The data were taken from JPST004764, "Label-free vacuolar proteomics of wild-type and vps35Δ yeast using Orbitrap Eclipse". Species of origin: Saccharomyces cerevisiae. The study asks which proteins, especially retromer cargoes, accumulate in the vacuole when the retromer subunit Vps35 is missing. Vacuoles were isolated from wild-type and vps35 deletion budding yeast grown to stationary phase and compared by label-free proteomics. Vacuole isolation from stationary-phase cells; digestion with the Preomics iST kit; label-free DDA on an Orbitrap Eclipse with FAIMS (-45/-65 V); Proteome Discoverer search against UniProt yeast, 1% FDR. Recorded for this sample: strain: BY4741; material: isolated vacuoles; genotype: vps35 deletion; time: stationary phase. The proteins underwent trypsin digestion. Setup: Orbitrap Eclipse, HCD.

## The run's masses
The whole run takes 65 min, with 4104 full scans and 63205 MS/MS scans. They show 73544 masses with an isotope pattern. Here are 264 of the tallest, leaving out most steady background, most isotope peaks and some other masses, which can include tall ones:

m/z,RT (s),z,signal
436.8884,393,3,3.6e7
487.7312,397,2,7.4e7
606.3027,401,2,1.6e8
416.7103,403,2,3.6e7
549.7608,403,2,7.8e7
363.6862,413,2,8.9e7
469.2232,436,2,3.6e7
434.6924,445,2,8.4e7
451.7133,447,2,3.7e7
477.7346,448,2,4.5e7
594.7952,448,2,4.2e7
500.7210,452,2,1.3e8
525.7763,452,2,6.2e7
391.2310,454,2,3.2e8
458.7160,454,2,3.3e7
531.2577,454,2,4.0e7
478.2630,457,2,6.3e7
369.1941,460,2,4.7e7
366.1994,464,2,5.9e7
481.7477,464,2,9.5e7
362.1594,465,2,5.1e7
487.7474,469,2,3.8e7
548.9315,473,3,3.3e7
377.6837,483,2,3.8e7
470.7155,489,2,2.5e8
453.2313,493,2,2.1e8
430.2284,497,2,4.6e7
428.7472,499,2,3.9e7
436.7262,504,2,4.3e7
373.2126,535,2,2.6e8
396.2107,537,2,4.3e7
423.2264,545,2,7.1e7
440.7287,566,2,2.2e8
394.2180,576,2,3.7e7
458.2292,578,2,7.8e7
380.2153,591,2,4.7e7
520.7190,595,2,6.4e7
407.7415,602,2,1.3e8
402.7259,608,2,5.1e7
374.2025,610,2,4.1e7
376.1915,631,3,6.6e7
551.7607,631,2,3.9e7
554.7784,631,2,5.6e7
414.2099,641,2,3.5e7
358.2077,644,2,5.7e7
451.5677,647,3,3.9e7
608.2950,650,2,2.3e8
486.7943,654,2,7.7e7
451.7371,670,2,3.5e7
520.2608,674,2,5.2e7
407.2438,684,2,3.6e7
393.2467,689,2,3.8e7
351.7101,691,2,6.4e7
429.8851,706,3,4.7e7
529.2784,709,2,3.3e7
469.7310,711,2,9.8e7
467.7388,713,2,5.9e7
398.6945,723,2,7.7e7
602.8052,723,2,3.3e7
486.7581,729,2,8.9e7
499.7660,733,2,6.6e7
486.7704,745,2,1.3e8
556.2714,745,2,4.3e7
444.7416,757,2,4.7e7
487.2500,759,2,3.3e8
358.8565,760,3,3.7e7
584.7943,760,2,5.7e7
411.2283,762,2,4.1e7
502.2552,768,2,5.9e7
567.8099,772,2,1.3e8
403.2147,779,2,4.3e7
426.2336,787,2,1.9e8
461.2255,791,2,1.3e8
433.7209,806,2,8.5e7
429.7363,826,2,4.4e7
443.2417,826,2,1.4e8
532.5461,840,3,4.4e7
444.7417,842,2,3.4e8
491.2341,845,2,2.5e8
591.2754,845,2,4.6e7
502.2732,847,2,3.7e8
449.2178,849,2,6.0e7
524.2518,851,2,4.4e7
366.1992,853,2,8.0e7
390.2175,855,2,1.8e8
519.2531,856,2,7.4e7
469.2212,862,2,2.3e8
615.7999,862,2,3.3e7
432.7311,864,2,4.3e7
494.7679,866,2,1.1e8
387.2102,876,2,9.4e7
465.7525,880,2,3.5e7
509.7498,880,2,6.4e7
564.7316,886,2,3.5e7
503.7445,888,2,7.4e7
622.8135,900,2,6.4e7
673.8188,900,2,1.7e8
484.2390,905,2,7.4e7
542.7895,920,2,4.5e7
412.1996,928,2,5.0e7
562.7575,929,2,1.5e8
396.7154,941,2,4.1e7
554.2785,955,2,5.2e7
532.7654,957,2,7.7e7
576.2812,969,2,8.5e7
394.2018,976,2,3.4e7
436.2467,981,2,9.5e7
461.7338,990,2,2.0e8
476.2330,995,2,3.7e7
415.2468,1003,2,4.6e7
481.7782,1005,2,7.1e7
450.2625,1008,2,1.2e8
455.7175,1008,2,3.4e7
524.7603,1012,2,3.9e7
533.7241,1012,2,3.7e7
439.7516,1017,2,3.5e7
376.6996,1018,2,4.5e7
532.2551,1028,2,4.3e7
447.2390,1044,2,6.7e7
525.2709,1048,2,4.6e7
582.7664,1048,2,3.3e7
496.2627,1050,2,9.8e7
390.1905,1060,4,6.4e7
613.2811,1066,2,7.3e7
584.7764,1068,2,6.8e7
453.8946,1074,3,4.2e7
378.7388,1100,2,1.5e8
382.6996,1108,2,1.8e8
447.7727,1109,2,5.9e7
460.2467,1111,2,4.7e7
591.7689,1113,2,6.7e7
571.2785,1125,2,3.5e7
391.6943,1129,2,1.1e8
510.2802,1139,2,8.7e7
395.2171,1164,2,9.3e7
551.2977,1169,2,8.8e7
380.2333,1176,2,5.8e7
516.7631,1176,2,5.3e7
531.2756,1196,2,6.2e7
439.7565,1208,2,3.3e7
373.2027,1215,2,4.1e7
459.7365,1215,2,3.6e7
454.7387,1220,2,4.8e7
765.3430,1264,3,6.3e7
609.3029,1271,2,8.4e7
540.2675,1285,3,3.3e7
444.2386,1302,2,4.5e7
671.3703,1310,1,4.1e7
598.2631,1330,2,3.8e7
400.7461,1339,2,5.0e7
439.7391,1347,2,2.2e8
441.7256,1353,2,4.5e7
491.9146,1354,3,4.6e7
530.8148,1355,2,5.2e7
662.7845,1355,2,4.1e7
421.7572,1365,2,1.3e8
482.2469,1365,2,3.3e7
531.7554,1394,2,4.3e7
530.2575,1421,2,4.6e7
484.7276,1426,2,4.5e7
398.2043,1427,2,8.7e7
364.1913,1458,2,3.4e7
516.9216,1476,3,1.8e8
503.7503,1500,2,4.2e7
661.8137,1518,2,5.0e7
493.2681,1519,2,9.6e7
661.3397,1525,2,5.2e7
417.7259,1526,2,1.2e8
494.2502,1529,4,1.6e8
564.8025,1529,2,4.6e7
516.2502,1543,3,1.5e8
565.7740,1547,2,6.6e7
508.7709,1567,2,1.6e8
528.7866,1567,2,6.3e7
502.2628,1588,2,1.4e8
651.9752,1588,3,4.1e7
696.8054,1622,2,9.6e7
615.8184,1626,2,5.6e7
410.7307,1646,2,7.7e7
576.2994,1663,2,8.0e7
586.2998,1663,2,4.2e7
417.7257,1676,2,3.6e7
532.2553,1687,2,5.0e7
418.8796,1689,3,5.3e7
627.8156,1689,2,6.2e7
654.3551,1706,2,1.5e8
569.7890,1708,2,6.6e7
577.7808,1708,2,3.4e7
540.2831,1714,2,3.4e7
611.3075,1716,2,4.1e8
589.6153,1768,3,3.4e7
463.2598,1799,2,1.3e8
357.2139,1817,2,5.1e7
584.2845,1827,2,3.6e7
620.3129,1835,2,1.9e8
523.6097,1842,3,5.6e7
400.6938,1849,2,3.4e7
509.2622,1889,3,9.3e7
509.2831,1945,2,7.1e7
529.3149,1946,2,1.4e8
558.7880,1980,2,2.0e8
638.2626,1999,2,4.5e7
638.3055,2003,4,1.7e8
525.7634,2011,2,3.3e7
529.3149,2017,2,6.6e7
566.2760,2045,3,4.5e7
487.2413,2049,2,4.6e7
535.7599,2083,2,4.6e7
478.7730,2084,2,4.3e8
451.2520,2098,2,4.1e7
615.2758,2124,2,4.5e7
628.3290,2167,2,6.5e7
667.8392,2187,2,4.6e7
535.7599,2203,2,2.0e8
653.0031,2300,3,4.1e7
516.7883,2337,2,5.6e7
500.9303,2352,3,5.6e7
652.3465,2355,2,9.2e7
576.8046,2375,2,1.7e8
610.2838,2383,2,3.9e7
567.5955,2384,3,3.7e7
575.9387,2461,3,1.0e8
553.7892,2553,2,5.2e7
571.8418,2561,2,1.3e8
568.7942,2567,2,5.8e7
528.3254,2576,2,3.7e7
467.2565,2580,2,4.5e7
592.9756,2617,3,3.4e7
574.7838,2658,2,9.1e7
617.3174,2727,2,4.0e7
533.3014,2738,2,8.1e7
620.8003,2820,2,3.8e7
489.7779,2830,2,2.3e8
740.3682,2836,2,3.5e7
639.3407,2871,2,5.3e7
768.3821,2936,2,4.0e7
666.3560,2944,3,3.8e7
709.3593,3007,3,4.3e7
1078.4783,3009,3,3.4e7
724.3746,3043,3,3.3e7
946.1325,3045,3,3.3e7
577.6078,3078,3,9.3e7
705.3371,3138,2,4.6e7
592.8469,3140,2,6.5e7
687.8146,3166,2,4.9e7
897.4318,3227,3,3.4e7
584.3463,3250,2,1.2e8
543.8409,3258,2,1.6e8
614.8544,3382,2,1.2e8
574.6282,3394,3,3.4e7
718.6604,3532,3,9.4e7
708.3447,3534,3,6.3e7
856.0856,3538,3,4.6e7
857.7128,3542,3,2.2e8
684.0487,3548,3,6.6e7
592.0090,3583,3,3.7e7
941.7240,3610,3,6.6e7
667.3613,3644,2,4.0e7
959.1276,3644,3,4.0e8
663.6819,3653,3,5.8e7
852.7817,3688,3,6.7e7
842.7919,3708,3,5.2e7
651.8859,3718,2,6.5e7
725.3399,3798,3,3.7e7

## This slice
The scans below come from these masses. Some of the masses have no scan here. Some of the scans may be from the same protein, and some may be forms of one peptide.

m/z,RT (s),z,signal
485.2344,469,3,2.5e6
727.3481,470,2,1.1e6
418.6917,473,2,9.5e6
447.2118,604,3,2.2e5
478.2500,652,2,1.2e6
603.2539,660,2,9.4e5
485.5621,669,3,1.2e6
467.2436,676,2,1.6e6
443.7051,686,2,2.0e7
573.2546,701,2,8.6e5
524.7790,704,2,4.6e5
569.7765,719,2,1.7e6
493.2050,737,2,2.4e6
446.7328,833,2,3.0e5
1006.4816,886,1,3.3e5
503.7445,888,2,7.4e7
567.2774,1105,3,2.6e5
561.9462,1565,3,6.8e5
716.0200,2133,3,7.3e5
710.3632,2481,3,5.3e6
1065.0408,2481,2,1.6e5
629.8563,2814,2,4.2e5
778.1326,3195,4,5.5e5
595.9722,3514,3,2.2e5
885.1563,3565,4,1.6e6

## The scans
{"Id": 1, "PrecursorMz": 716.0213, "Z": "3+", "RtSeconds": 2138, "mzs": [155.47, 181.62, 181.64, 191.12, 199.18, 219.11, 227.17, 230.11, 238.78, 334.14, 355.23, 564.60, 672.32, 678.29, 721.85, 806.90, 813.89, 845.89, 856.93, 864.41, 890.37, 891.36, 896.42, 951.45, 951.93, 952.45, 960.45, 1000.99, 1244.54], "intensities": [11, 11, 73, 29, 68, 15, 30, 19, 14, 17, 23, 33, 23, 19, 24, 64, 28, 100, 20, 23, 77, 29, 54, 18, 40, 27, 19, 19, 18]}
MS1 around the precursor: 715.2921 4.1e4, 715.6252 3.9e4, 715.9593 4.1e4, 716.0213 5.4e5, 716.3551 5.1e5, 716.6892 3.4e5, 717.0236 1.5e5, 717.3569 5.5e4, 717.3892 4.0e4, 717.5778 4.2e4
Sequence: LLQTPIDM(+15.99)SLKPN(+0.98)DAESEK
Certainty: 90%
From: Pyruvate decarboxylase isozyme 1 (PDC1, P06169)
What each peak is:
a2+: 199.18
b2+: 227.17
int QT: 230.11
b3+: 355.23
y6+: 678.29
y15-CH4SO++: 813.89
y15++: 845.89
y8+: 890.37
y16++: 896.42
y17-H2O++: 951.45
y17-NH3++: 951.93
y17++: 960.45

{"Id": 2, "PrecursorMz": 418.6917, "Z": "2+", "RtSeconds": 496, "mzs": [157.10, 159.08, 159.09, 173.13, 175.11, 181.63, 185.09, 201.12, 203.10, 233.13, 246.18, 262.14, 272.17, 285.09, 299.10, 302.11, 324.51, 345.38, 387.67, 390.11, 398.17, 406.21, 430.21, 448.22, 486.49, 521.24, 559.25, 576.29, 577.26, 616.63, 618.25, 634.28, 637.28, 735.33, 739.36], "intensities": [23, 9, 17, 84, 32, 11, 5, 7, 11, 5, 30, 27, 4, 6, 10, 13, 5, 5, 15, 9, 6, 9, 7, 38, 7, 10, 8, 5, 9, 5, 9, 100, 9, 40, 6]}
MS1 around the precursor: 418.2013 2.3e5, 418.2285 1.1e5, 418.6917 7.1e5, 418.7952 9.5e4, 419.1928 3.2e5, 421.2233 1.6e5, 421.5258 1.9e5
Sequence: TTGEWDK
Certainty: 99%
From: Pyruvate decarboxylase isozyme 1 (PDC1, P06169)
What each peak is:
int TG: 159.08
W immonium: 159.09
a2+: 175.11
b2-H2O+: 185.09
b2+: 203.10
y2+: 262.14
int WD: 302.11
y3-H2O+: 430.21
y3+: 448.22
y4-H2O+: 559.25
y4+: 577.26
y5+: 634.28
y6+: 735.33

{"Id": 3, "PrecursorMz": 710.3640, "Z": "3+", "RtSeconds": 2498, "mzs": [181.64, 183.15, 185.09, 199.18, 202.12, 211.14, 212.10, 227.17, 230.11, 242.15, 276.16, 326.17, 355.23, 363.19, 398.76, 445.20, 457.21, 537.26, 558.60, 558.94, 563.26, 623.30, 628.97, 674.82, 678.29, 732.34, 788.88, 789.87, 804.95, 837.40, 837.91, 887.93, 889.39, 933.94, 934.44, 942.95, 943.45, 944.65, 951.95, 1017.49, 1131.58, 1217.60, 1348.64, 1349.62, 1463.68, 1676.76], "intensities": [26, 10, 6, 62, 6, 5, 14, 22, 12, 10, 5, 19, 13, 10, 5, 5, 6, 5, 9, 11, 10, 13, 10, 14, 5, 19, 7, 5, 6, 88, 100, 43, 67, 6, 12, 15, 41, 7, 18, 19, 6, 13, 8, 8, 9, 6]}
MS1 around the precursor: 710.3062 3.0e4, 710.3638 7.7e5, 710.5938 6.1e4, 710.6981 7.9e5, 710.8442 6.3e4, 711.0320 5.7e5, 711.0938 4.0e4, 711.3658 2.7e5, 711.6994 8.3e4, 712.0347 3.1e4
Compared with scan 1, the neutral mass is about 16.97 Da lighter. Shared peaks include scan 1's b2+, b3+ and y6+. Moved by the same mass, divided by the ion's charge: scan 1's y15++ to 837.40, y16++ to 887.93, y17++ to 951.95.
Sequence: LLQTPIDMSLKPNDAESEK
Certainty: 99%
From: Pyruvate decarboxylase isozyme 1 (PDC1, P06169)
What each peak is:
int PI-CO: 183.15
a2+: 199.18
int QT-CO: 202.12
int PI: 211.14
int PN: 212.10
b2+: 227.17
int QT: 230.11
int LQ: 242.15
y2+: 276.16
int PID: 326.17
b3+: 355.23
y3+: 363.19
y8++: 445.20
int PIDM: 457.21
y5+: 563.26
y12++: 674.82
y6+: 678.29
y13++: 732.34
y14++: 788.88
y15++: 837.40
y15++ 13C: 837.91
y16++: 887.93
y8+: 889.39
y17-H2O++: 942.95
y17-NH3++: 943.45
y17++: 951.95
y9+: 1017.49
y11+: 1217.60
y12+: 1348.64
y13+: 1463.68

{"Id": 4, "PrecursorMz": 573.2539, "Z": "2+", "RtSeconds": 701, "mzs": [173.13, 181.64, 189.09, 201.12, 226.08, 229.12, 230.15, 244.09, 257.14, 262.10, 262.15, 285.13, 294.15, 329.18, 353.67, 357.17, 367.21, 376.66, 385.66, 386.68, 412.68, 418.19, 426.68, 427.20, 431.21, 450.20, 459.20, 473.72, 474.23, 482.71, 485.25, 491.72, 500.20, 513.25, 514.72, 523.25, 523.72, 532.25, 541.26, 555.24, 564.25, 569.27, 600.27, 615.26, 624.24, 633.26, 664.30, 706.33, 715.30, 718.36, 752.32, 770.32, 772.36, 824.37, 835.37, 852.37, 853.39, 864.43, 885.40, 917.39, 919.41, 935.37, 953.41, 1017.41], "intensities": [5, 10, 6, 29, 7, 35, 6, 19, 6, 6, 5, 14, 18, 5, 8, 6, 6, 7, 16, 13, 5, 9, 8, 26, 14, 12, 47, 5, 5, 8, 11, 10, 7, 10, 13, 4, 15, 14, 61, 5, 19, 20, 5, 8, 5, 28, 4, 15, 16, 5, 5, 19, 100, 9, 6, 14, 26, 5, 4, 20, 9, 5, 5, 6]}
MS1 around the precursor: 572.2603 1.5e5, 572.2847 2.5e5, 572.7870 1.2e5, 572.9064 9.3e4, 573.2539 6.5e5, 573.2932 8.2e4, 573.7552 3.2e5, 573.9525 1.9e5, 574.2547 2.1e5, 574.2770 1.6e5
Sequence: VEFHSDHM(+15.99)K
Certainty: 99%
From: Pyruvate decarboxylase isozyme 1 (PDC1, P06169)
What each peak is:
a2+: 201.12
b2+: 229.12
y2-CH4SO+: 230.15
int FH-CO: 257.14
int FH: 285.13
y2+: 294.15
y6-CH4SO++: 353.67
y3-CH4SO+: 367.21
y6-H2O++: 376.66
y6++: 385.66
b7++: 426.68
y7-CH4SO++: 427.20
y3+: 431.21
y7-H2O++: 450.20
y7++: 459.20
a4+: 485.25
y8-CH4SO++: 491.72
b8++: 500.20
b4+: 513.25
y8-H2O++: 514.72
y8++: 523.72
precursor-CH4SO++: 541.26
precursor-H2O++: 564.25
y5-CH4SO+: 569.27
b5+: 600.27
y5-H2O+: 615.26
y5+: 633.26
y6-CH4SO+: 706.33
b6+: 715.30
y6-H2O+: 752.32
y6+: 770.32
a7+: 824.37
b7+: 852.37
y7-CH4SO+: 853.39
y7+: 917.39

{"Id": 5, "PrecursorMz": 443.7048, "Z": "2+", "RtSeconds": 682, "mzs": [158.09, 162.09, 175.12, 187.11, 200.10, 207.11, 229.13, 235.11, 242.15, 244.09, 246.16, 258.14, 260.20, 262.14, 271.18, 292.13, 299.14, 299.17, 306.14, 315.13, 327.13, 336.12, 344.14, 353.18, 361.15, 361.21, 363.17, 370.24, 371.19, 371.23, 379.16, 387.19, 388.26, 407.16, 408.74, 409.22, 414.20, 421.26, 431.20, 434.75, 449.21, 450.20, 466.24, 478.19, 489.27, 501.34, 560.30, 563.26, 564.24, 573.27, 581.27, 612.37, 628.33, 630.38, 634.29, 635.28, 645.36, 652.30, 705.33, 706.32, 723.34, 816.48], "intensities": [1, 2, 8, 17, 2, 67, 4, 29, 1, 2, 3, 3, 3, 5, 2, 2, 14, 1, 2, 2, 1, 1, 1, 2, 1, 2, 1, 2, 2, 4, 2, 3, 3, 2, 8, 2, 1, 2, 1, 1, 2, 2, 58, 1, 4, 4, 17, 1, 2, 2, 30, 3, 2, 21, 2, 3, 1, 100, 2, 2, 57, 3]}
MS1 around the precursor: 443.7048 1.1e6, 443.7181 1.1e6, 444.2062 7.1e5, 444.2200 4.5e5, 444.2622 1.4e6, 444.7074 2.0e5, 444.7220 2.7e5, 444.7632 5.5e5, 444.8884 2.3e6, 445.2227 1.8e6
Sequence: YAADGYAR
Certainty: 99%
From: Pyruvate decarboxylase isozyme 1 (PDC1, P06169) (or a close relative)
What each peak is:
y1-NH3+: 158.09
y1+: 175.12
a2+: 207.11
y2-NH3+: 229.13
b2+: 235.11
int ADG: 244.09
y2+: 246.16
int GYA: 292.13
b3+: 306.14
int AADG: 315.13
int DGY: 336.12
int ADGY: 407.16
y3+: 409.22
y4-NH3+: 449.21
y4+: 466.24
b5+: 478.19
y5-H2O+: 563.26
y5-NH3+: 564.24
y5+: 581.27
y6-H2O+: 634.29
y6-NH3+: 635.28
y6+: 652.30
y7-H2O+: 705.33
y7+: 723.34

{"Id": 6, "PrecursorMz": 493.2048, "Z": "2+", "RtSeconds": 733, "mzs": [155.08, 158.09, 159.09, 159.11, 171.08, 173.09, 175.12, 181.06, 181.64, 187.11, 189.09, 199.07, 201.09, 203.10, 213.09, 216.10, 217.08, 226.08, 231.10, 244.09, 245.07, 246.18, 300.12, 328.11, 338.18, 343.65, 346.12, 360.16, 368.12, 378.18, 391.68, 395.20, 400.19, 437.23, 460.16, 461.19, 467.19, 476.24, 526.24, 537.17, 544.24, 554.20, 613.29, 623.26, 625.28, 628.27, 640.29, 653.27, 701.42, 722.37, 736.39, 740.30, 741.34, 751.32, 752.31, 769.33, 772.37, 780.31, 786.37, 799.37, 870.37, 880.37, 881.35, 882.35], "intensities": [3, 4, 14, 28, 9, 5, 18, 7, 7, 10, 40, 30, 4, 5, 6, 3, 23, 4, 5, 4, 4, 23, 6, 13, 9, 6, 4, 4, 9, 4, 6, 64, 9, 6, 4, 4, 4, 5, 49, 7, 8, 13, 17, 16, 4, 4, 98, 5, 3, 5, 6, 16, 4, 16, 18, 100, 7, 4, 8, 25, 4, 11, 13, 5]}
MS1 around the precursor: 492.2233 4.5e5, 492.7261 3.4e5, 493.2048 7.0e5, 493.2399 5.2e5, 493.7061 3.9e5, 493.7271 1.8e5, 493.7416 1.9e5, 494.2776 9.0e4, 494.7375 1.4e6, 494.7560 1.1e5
Sequence: DTENMGYR
Certainty: 99%
From: DnaJ-related protein SCJ1 (SCJ1, P25303)
What each peak is:
y1-NH3+: 158.09
y1+: 175.12
a2+: 189.09
b2-H2O+: 199.07
int TE-CO: 203.10
int TE-H2O: 213.09
int EN-CO: 216.10
b2+: 217.08
int EN-H2O: 226.08
int TE: 231.10
int EN: 244.09
b3-H2O+: 328.11
y2+: 338.18
b3+: 346.12
y3-NH3+: 378.18
y3+: 395.20
b4+: 460.16
y4+: 526.24
y5-NH3+: 623.26
y5+: 640.29
y6-H2O+: 751.32
y6-NH3+: 752.31
y6+: 769.33
y7+: 870.37

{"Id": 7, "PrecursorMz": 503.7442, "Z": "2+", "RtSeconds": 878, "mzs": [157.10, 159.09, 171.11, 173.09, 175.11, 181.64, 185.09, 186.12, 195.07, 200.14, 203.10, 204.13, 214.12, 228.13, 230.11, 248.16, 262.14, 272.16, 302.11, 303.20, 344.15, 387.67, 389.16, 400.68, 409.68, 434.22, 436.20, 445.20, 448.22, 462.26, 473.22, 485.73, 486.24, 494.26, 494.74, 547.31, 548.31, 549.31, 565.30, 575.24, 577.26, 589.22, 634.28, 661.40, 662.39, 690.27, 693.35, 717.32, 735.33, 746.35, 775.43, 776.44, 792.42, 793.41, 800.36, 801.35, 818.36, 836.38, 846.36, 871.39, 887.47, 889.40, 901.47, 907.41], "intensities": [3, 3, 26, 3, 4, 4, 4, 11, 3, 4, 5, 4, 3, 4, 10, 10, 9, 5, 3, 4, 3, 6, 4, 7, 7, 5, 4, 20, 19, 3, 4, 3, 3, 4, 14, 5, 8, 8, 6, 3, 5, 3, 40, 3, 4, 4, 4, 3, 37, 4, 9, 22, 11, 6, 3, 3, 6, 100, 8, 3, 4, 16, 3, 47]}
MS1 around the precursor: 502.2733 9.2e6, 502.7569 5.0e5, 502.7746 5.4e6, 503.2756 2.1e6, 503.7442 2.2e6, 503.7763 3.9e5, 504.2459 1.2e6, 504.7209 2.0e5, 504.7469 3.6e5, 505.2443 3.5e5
Compared with scan 2, the neutral mass is about 170.10 Da heavier. Recurring here: scan 2's y2+, y3+, y4+, y5+ and y6+.
Sequence: VATTGEWDK
Certainty: 99%
From: Pyruvate decarboxylase isozyme 1 (PDC1, P06169)
What each peak is:
W immonium: 159.09
b2+: 171.11
int AT: 173.09
int TT-CO: 175.11
int TT-H2O: 185.09
int TT: 203.10
y2+: 262.14
b3+: 272.16
int WD: 302.11
int TTGE: 389.16
y7-H2O++: 409.68
y8-H2O++: 445.20
y3+: 448.22
precursor-H2O++: 494.74
y4+: 577.26
y5+: 634.28
y6-H2O+: 717.32
y6+: 735.33
y7-H2O+: 818.36
y7+: 836.38
y8-H2O+: 889.40
y8+: 907.41

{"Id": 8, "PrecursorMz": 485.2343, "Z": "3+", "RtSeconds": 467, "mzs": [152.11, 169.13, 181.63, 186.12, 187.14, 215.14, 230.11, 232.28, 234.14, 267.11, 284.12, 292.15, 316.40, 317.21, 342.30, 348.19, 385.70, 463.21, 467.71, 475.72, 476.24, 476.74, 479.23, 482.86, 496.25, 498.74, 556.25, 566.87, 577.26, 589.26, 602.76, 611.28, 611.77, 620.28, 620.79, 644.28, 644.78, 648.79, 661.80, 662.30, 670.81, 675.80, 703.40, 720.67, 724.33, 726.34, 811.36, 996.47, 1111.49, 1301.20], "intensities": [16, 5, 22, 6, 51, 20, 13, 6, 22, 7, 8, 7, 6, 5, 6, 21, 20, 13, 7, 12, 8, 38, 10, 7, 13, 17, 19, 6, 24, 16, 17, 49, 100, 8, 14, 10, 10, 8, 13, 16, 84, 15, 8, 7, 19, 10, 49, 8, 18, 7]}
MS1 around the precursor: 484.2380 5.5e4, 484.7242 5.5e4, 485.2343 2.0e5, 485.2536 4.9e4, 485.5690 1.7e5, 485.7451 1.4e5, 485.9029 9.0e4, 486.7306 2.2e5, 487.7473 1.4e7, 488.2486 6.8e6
Sequence: LTQDK(+57.02)SFNDNSK
Certainty: 90%
From: Pyruvate decarboxylase isozyme 1 (PDC1, P06169)
What each peak is:
a2+: 187.14
b2+: 215.14
int TQ: 230.11
y2+: 234.14
y3+: 348.19
y4+: 463.21
precursor-H2O+++: 479.23
b8++: 496.25
y8++: 498.74
y9++: 556.25
y5+: 577.26
y10-H2O++: 611.28
y10-NH3++: 611.77
y10++: 620.28
y11-H2O++: 661.80
y11-NH3++: 662.30
y11++: 670.81
y6+: 724.33
y7+: 811.36
y8+: 996.47
y9+: 1111.49

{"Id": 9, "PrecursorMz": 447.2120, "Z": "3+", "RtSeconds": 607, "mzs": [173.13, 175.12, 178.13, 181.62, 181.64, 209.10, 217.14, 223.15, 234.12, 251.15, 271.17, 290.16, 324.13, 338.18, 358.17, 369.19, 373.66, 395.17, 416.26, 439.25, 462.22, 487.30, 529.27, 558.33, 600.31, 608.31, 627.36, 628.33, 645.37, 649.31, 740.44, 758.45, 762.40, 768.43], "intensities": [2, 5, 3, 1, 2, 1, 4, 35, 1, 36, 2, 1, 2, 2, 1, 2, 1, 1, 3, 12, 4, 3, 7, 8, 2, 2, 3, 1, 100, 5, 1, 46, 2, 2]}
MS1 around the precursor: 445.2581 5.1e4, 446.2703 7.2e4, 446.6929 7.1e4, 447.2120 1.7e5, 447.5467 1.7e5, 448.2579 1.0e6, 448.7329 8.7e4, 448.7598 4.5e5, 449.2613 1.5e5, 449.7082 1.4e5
Sequence: ESSIGEHAPGAER
Certainty: 90%
From: Inhibitor of glycogen debranching 1 (IGD1, P43598)
What each peak is:
y1+: 175.12
y3-NH3+: 358.17
y7++: 369.19
y9++: 462.22
y5+: 529.27
y6+: 600.31

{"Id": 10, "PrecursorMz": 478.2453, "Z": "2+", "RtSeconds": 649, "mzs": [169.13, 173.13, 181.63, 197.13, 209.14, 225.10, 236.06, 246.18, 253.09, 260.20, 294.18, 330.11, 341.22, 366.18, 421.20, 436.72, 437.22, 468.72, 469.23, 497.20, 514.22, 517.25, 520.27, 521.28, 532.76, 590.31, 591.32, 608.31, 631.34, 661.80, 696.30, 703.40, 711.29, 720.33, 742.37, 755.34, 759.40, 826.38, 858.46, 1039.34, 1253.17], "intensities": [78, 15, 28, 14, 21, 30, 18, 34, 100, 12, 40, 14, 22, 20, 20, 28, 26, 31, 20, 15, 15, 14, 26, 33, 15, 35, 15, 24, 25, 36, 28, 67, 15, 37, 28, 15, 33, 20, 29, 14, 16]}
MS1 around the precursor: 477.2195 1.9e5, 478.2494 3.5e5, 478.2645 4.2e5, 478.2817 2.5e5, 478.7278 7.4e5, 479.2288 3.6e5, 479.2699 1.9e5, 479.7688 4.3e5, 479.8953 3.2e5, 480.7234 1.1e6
Sequence: DHLDTNLK
Certainty: 90%
From: Polyphosphatidylinositol phosphatase INP53 (INP53, Q12271)
What each peak is:
a2+: 225.10
b2+: 253.09
y2+: 260.20
b3+: 366.18
y5+: 590.31
b6+: 696.30
y6+: 703.40

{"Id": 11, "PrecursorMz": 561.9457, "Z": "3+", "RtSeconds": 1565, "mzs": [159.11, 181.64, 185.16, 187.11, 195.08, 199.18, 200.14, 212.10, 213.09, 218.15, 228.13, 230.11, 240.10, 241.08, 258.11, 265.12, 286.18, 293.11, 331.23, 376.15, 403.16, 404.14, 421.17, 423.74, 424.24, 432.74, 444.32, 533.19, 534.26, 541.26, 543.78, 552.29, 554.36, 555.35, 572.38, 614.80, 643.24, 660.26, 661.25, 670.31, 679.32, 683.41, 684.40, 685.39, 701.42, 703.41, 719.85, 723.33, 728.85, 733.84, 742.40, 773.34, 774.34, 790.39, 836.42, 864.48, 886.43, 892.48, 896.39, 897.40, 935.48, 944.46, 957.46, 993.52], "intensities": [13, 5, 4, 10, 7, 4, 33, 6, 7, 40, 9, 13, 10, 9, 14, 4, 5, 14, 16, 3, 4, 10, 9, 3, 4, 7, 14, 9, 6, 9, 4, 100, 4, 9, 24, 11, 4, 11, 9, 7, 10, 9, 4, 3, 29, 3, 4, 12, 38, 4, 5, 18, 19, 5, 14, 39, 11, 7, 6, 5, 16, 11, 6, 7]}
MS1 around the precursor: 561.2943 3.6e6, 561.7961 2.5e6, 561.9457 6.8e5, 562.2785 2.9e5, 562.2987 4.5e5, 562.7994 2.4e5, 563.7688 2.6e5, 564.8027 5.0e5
Sequence: NIVEFHSDHMK(+58.01)IR
Certainty: 65%
From: Pyruvate decarboxylase isozyme 1 (PDC1, P06169), if the peptide is right
What each peak is:
a2+: 200.14
b2+: 228.13
y8++: 541.26
y9++: 614.80
y10-H2O++: 670.31
y10++: 679.32
y11-H2O++: 719.85
y11++: 728.85
y5+: 742.40
y7+: 944.46

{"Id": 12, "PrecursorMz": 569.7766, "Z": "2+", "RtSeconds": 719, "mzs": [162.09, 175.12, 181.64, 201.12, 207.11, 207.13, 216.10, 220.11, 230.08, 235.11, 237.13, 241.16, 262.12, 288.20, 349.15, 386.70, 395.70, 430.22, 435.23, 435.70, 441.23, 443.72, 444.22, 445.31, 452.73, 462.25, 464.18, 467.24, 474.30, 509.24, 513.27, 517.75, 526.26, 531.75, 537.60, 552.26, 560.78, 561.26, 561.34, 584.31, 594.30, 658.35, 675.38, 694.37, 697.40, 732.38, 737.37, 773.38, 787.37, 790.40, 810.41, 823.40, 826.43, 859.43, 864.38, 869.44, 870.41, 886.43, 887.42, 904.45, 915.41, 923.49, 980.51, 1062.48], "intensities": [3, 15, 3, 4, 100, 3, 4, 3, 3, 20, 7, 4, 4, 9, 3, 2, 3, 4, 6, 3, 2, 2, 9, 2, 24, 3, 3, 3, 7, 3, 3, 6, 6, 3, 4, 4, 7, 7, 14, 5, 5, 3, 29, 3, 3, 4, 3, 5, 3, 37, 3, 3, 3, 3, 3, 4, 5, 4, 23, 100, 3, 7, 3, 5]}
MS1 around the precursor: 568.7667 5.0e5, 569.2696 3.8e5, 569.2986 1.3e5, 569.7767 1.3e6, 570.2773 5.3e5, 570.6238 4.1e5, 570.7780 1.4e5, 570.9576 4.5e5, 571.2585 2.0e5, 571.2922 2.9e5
Sequence: SFNDNSK(+58.01)IR
Certainty: 75%
From: Pyruvate decarboxylase isozyme 1 (PDC1, P06169), if the peptide is right
What each peak is:
y1+: 175.12
a2+: 207.11
int ND: 230.08
b2+: 235.11
int FN: 262.12
y2+: 288.20
b3+: 349.15
y6-H2O++: 386.70
y6++: 395.70
y7-H2O++: 443.72
y7-NH3++: 444.22
y7++: 452.73
b4+: 464.18
y3+: 474.30
y8-NH3++: 517.75
y8++: 526.26
precursor-NH3++: 561.26
y4+: 561.34
y5-NH3+: 658.35
y5+: 675.38
y6-NH3+: 773.38
y6+: 790.40
y7-H2O+: 886.43
y7-NH3+: 887.42
y7+: 904.45

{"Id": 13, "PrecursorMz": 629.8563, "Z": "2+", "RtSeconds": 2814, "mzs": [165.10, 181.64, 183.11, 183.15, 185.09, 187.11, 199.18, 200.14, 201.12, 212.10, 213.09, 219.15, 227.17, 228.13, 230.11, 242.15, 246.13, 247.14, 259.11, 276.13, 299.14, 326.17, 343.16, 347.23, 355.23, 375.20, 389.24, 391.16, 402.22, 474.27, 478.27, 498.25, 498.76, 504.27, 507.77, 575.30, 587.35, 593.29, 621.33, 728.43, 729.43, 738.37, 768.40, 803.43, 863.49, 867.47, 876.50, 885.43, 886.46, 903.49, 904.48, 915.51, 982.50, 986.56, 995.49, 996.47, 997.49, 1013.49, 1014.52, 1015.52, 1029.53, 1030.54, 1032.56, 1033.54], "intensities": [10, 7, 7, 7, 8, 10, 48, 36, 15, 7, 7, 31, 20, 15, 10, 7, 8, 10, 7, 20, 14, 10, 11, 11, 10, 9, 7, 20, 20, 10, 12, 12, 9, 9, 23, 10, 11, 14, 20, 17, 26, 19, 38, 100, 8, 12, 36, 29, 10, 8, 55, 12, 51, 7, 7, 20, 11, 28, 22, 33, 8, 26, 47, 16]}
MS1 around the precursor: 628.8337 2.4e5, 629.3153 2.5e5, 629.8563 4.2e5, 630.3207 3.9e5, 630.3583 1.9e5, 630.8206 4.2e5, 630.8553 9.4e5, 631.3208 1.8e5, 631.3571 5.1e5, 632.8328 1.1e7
Against scan 3, the neutral mass is about 870.37 Da lighter. Recurring here: scan 3's b2+ and b3+. Shifted by that mass, divided by the ion's charge: scan 3's y11+ to 347.23 (y3+ here), y12+ to 478.27 (y4+ here), y13+ to 593.29 (y5+ here), y15++ to 402.22 (y7++ here).
Sequence: LLQTPIDMSLK
Certainty: 99%
From: Pyruvate decarboxylase isozyme 1 (PDC1, P06169)
What each peak is:
int SL-H2O: 183.11
a2+: 199.18
int SL: 201.12
int QT-H2O: 212.10
b2+: 227.17
int QT: 230.11
int LQ: 242.15
int PID: 326.17
y3+: 347.23
b3+: 355.23
y7++: 402.22
y4+: 478.27
y9-H2O++: 507.77
y5+: 593.29
y7+: 803.43
y8+: 904.48
y9-H2O+: 1014.52
y9-NH3+: 1015.52

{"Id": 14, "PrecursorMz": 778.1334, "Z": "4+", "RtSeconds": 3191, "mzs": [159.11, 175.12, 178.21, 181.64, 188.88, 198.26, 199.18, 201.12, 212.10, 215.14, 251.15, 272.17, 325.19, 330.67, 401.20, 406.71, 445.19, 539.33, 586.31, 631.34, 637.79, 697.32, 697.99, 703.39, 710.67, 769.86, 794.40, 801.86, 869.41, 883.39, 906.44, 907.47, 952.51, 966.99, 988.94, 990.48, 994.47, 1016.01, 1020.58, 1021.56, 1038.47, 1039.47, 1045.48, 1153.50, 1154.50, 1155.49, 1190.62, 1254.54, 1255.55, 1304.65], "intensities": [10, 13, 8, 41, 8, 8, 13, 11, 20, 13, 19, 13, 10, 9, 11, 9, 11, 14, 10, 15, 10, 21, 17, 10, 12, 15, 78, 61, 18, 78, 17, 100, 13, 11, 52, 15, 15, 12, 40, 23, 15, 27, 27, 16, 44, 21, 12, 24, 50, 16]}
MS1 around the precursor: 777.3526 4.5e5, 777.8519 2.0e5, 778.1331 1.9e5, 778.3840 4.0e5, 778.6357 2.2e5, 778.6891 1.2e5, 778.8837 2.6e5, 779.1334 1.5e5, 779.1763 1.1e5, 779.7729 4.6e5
Sequence: LHDELSDQQHVANDYPNLLLYNADALK
Certainty: 90%
From: Ubiquitin carboxyl-terminal hydrolase 7 (UBP7, P40453)
What each peak is:
int LS: 201.12
int PN: 212.10
b2+: 251.15
y6+: 631.34
b18+++: 697.32
y7+: 794.40
b14++: 801.86
b15++: 883.39
b17++: 988.94
y9+: 1020.58
b18++: 1045.48

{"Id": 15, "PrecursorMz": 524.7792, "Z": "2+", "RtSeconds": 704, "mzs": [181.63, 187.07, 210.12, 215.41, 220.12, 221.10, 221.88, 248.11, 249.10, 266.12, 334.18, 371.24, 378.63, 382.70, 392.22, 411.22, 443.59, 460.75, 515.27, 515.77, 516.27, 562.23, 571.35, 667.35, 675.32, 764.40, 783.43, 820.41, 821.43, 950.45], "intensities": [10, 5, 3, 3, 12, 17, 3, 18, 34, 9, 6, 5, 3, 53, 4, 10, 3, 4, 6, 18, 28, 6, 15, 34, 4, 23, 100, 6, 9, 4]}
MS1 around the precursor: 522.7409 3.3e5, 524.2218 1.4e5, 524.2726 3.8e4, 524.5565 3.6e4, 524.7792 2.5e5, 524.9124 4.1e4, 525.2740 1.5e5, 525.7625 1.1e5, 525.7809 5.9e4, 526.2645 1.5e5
Sequence: QHPDSLPVR
Certainty: 99%
From: Magnesium transporter ALR1 (ALR1, Q08269)
What each peak is:
b2-H2O+: 248.11
b2-NH3+: 249.10
b2+: 266.12
y3+: 371.24
y7++: 392.22
y8++: 460.75
precursor-H2O++: 515.77
precursor-NH3++: 516.27
y5+: 571.35
y7+: 783.43

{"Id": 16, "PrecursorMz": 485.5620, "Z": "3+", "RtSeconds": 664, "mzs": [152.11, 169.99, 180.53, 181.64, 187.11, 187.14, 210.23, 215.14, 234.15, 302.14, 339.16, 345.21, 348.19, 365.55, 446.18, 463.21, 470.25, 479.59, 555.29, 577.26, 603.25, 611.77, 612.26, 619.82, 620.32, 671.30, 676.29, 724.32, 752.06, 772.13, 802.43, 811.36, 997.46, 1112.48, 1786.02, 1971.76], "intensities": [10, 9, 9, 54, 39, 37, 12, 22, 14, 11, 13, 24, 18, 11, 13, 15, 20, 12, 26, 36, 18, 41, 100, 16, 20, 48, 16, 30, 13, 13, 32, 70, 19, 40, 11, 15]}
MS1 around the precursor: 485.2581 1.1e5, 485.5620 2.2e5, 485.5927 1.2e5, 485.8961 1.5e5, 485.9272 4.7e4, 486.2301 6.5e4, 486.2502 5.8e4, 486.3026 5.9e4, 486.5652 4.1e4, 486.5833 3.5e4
Against scan 8, the neutral mass is about 0.98 Da heavier. The peaks in common include scan 8's b2+, y2+, y3+, y4+, y5+, y6+ and y7+. Moved by the same mass, divided by the ion's charge: scan 8's y8+ to 997.46, y9+ to 1112.48, y11++ to 671.30.
Sequence: LTQDK(+58.01)SFNDNSK
Certainty: 75%
From: Pyruvate decarboxylase isozyme 1 (PDC1, P06169), if the peptide is right
What each peak is:
a2+: 187.14
b2+: 215.14
y2+: 234.15
int DK(+58.01): 302.14
y3+: 348.19
y4+: 463.21
y5+: 577.26
y10-H2O++: 611.77
y10-NH3++: 612.26
y11++: 671.30
y6+: 724.32
y7+: 811.36
y8+: 997.46
y9+: 1112.48

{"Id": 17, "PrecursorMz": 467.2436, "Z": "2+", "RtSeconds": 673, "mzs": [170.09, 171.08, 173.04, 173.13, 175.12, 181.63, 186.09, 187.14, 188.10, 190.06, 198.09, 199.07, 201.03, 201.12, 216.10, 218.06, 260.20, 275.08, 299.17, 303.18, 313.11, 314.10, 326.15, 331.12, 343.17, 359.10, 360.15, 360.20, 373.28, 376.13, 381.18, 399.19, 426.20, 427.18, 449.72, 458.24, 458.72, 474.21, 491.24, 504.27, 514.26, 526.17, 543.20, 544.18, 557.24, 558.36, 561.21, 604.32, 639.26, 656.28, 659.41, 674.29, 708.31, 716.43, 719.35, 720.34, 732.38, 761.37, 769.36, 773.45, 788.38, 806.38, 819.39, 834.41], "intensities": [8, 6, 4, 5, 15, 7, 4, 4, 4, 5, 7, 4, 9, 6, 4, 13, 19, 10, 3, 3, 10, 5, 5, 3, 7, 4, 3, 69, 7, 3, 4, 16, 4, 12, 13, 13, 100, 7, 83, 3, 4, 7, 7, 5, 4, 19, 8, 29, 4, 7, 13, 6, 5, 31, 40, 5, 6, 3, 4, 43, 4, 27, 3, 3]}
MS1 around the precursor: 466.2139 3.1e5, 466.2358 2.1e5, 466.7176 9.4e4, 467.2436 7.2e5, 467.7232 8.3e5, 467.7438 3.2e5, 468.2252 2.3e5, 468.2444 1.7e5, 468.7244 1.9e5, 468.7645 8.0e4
Sequence: C(+57.02)GGTGQIIK
Certainty: 99%
From: DnaJ-related protein SCJ1 (SCJ1, P25303)
What each peak is:
a2+: 190.06
int GGT-H2O: 198.09
int GGT: 216.10
b2+: 218.06
y2+: 260.20
b3+: 275.08
int GQI: 299.17
y3+: 373.28
b4+: 376.13
precursor-H2O++: 458.24
b6-H2O+: 543.20
b6-NH3+: 544.18
y5+: 558.36
b6+: 561.21
b7-H2O+: 656.28
y6+: 659.41
b7+: 674.29
y7+: 716.43
b8-H2O+: 769.36
y8+: 773.45

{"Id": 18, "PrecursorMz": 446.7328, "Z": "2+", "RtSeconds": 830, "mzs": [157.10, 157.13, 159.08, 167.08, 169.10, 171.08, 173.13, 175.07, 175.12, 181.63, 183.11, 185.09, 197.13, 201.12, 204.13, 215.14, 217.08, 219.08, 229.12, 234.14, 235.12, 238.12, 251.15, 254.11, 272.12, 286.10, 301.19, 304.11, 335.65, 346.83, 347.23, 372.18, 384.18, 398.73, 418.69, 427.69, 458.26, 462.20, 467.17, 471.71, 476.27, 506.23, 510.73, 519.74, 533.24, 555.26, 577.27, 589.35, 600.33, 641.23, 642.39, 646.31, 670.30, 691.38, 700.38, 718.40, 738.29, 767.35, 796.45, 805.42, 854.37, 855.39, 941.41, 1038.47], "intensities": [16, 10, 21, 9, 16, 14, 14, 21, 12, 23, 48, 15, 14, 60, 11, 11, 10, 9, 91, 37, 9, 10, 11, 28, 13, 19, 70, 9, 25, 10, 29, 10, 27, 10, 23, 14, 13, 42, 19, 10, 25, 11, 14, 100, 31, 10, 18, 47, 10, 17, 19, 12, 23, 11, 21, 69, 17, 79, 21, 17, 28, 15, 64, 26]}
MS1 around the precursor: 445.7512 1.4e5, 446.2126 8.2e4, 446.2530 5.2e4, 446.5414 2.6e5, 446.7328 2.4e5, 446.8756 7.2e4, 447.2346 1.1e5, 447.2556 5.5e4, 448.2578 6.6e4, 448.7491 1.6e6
Sequence: SSEIELSK
Certainty: 99%
From: Polyphosphatidylinositol phosphatase INP53 (INP53, Q12271)
What each peak is:
b2+: 175.07
y2+: 234.14
b3-H2O+: 286.10
b3+: 304.11
y3+: 347.23
y4-H2O+: 458.26
y4+: 476.27
y5+: 589.35
y6-H2O+: 700.38
y6+: 718.40

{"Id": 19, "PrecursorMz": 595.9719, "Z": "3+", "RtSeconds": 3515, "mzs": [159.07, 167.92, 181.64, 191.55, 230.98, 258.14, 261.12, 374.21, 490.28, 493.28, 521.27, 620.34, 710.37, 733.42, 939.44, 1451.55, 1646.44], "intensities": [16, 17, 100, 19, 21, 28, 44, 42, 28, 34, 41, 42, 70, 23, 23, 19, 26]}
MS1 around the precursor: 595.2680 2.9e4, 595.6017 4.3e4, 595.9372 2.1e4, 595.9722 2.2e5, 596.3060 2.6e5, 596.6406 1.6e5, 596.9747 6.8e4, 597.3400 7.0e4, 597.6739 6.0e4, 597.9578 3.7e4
Sequence: PYLFVLNNDGYTIEK
Certainty: 99%
From: Pyruvate decarboxylase isozyme 1 (PDC1, P06169) (or a close relative)
What each peak is:
y2-H2O+: 258.14
b2+: 261.12
b3+: 374.21
y4+: 490.28
a4+: 493.28
b4+: 521.27
b5+: 620.34
y6+: 710.37
b6+: 733.42
y8+: 939.44

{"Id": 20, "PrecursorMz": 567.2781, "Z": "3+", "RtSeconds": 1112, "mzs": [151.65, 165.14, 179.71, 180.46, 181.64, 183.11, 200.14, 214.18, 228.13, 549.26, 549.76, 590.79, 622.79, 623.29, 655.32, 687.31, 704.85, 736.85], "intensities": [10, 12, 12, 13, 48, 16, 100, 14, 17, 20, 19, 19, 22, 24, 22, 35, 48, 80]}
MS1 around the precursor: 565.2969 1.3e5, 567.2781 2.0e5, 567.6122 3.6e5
Sequence: NIVEFHSDHM(+15.99)K(+58.01)IR
Certainty: 35%
From: Pyruvate decarboxylase isozyme 1 (PDC1, P06169), if the peptide is right
What each peak is:
a2+: 200.14
b2+: 228.13
y8++: 549.26
y9-CH4SO++: 590.79
y9++: 622.79
y9++ 13C: 623.29
y10-CH4SO++: 655.32
y10++: 687.31
y11-CH4SO++: 704.85
y11++: 736.85

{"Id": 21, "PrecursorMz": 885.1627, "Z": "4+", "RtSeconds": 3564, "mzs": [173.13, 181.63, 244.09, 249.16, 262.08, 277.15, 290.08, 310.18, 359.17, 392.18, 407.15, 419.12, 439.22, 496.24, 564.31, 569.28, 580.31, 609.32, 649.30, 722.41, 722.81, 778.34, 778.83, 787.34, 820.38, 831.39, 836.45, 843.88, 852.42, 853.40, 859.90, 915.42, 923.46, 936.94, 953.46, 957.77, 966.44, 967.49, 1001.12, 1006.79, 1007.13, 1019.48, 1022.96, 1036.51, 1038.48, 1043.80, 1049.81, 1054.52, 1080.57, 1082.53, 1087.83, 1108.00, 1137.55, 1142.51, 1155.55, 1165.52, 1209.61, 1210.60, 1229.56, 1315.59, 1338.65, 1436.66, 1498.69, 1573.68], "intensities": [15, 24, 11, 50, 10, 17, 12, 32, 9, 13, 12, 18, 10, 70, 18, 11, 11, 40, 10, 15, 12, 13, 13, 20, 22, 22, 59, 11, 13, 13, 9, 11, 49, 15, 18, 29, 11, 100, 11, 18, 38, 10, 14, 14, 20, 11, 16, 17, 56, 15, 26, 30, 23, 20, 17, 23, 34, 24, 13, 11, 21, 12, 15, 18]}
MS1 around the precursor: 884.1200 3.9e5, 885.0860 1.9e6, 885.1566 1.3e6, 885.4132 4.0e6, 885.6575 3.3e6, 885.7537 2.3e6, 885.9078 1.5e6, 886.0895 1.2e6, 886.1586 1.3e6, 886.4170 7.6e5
Sequence: IYDQFGADAVKNGGGGGGPGGPGAGGFHDPFDIFER as its M+1 isotope
Certainty: 70%
Next best: IYDQFGADAVKN(+0.98)GGGGGGPGGPGAGGFHDPFDIFER (20%)
From: DnaJ-related protein SCJ1 (SCJ1, P25303)
What each peak is for the first candidate:
int GAD: 244.09
a2+: 249.16
b2+: 277.15
b3+: 392.18
int YDQ: 407.15
y4+: 564.31
b5-H2O+: 649.30
b7-NH3+: 778.34
y15++: 831.39
y16++: 859.90
y7+: 923.46
y18++: 936.94
y8+: 1038.48
b26++: 1108.00
b14+: 1436.66

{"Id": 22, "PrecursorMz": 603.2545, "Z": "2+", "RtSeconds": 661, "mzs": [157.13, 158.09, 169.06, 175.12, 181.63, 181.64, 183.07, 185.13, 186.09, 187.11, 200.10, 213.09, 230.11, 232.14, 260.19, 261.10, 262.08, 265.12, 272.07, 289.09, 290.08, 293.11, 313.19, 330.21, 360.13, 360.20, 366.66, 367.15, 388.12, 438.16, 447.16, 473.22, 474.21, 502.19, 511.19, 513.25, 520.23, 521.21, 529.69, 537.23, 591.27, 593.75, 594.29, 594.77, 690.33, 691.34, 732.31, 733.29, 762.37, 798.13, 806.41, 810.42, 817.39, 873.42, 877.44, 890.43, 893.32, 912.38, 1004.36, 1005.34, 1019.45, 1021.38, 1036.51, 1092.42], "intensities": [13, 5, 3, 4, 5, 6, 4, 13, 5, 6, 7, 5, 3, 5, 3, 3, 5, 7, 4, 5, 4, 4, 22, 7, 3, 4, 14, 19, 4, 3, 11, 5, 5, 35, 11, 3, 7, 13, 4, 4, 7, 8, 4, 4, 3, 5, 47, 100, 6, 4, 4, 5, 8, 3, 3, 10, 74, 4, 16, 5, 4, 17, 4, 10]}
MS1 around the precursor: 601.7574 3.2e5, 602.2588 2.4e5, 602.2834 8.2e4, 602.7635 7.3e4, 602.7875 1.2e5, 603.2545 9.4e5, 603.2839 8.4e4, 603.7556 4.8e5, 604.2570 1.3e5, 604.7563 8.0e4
Sequence: LAQC(+57.02)PDC(+57.02)Q(+0.98)GR
Certainty: 85%
From: DnaJ-related protein SCJ1 (SCJ1, P25303)
What each peak is:
a2+: 157.13
y1-NH3+: 158.09
y1+: 175.12
b2+: 185.13
int AQ: 200.10
int PD: 213.09
y2+: 232.14
int QC(+57.02)-CO: 261.10
int C(+57.02)Q(+0.98)-CO: 262.08
int QC(+57.02): 289.09
int C(+57.02)Q(+0.98): 290.08
b3+: 313.19
int AQC(+57.02): 360.13
y6++: 367.15
y7-H2O++: 438.16
y7++: 447.16
b4+: 473.22
y8-H2O++: 502.19
y8++: 511.19
y4+: 521.21
y6+: 733.29
y7+: 893.32
y8-NH3+: 1004.36
y8+: 1021.38
y9+: 1092.42

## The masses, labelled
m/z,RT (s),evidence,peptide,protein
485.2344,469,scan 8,LTQDK(+57.02)SFNDNSK,PDC1
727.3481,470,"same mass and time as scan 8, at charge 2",LTQDK(+57.02)SFNDNSK,PDC1
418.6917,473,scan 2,TTGEWDK,PDC1
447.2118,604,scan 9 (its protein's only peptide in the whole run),ESSIGEHAPGAER,IGD1 (rests on one peptide)
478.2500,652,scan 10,DHLDTNLK,INP53
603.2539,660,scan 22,LAQC(+57.02)PDC(+57.02)Q(+0.98)GR,SCJ1
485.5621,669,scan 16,LTQDK(+58.01)SFNDNSK (uncertain),"PDC1, if the peptide is right"
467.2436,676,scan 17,C(+57.02)GGTGQIIK,SCJ1
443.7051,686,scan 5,YAADGYAR,PDC1 (or a close relative)
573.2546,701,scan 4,VEFHSDHM(+15.99)K,PDC1
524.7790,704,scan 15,QHPDSLPVR,ALR1
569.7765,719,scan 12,SFNDNSK(+58.01)IR (uncertain),"PDC1, if the peptide is right"
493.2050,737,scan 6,DTENMGYR,SCJ1
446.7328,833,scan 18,SSEIELSK,INP53
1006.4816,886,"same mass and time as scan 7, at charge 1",VATTGEWDK,PDC1
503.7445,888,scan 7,VATTGEWDK,PDC1
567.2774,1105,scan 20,NIVEFHSDHM(+15.99)K(+58.01)IR (only a guess),"PDC1, if the peptide is right"
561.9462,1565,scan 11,NIVEFHSDHMK(+58.01)IR (uncertain),"PDC1, if the peptide is right"
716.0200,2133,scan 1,LLQTPIDM(+15.99)SLKPN(+0.98)DAESEK,PDC1
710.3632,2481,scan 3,LLQTPIDMSLKPNDAESEK,PDC1
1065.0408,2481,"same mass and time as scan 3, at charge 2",LLQTPIDMSLKPNDAESEK,PDC1
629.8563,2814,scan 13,LLQTPIDMSLK,PDC1
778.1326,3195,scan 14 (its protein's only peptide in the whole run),LHDELSDQQHVANDYPNLLLYNADALK,UBP7 (rests on one peptide)
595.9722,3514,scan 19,PYLFVLNNDGYTIEK,PDC1 (or a close relative)
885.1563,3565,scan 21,IYDQFGADAVKNGGGGGGPGGPGAGGFHDPFDIFER as its M+1 isotope (uncertain),SCJ1

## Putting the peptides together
- Scans 1, 2, 3, 4, 5, 7, 8, 13 and 19: 8 peptides of Pyruvate decarboxylase isozyme 1 (PDC1, P06169). These scans cover residues 56-63, 180-198, 307-315, 464-478 and 512-532 of its 563 residues. 2 of the peptides could also come from a close relative. Scans 11, 12, 16 and 20 may belong here too.
- Scans 6, 17, 21 and 22: 4 peptides of DnaJ-related protein SCJ1 (SCJ1, P25303). These scans cover residues 83-118, 182-191, 214-222 and 279-286 of its 377 residues.
- Scans 10 and 18: 2 peptides of Polyphosphatidylinositol phosphatase INP53 (INP53, Q12271). These scans cover residues 197-204 and 339-346 of its 1107 residues.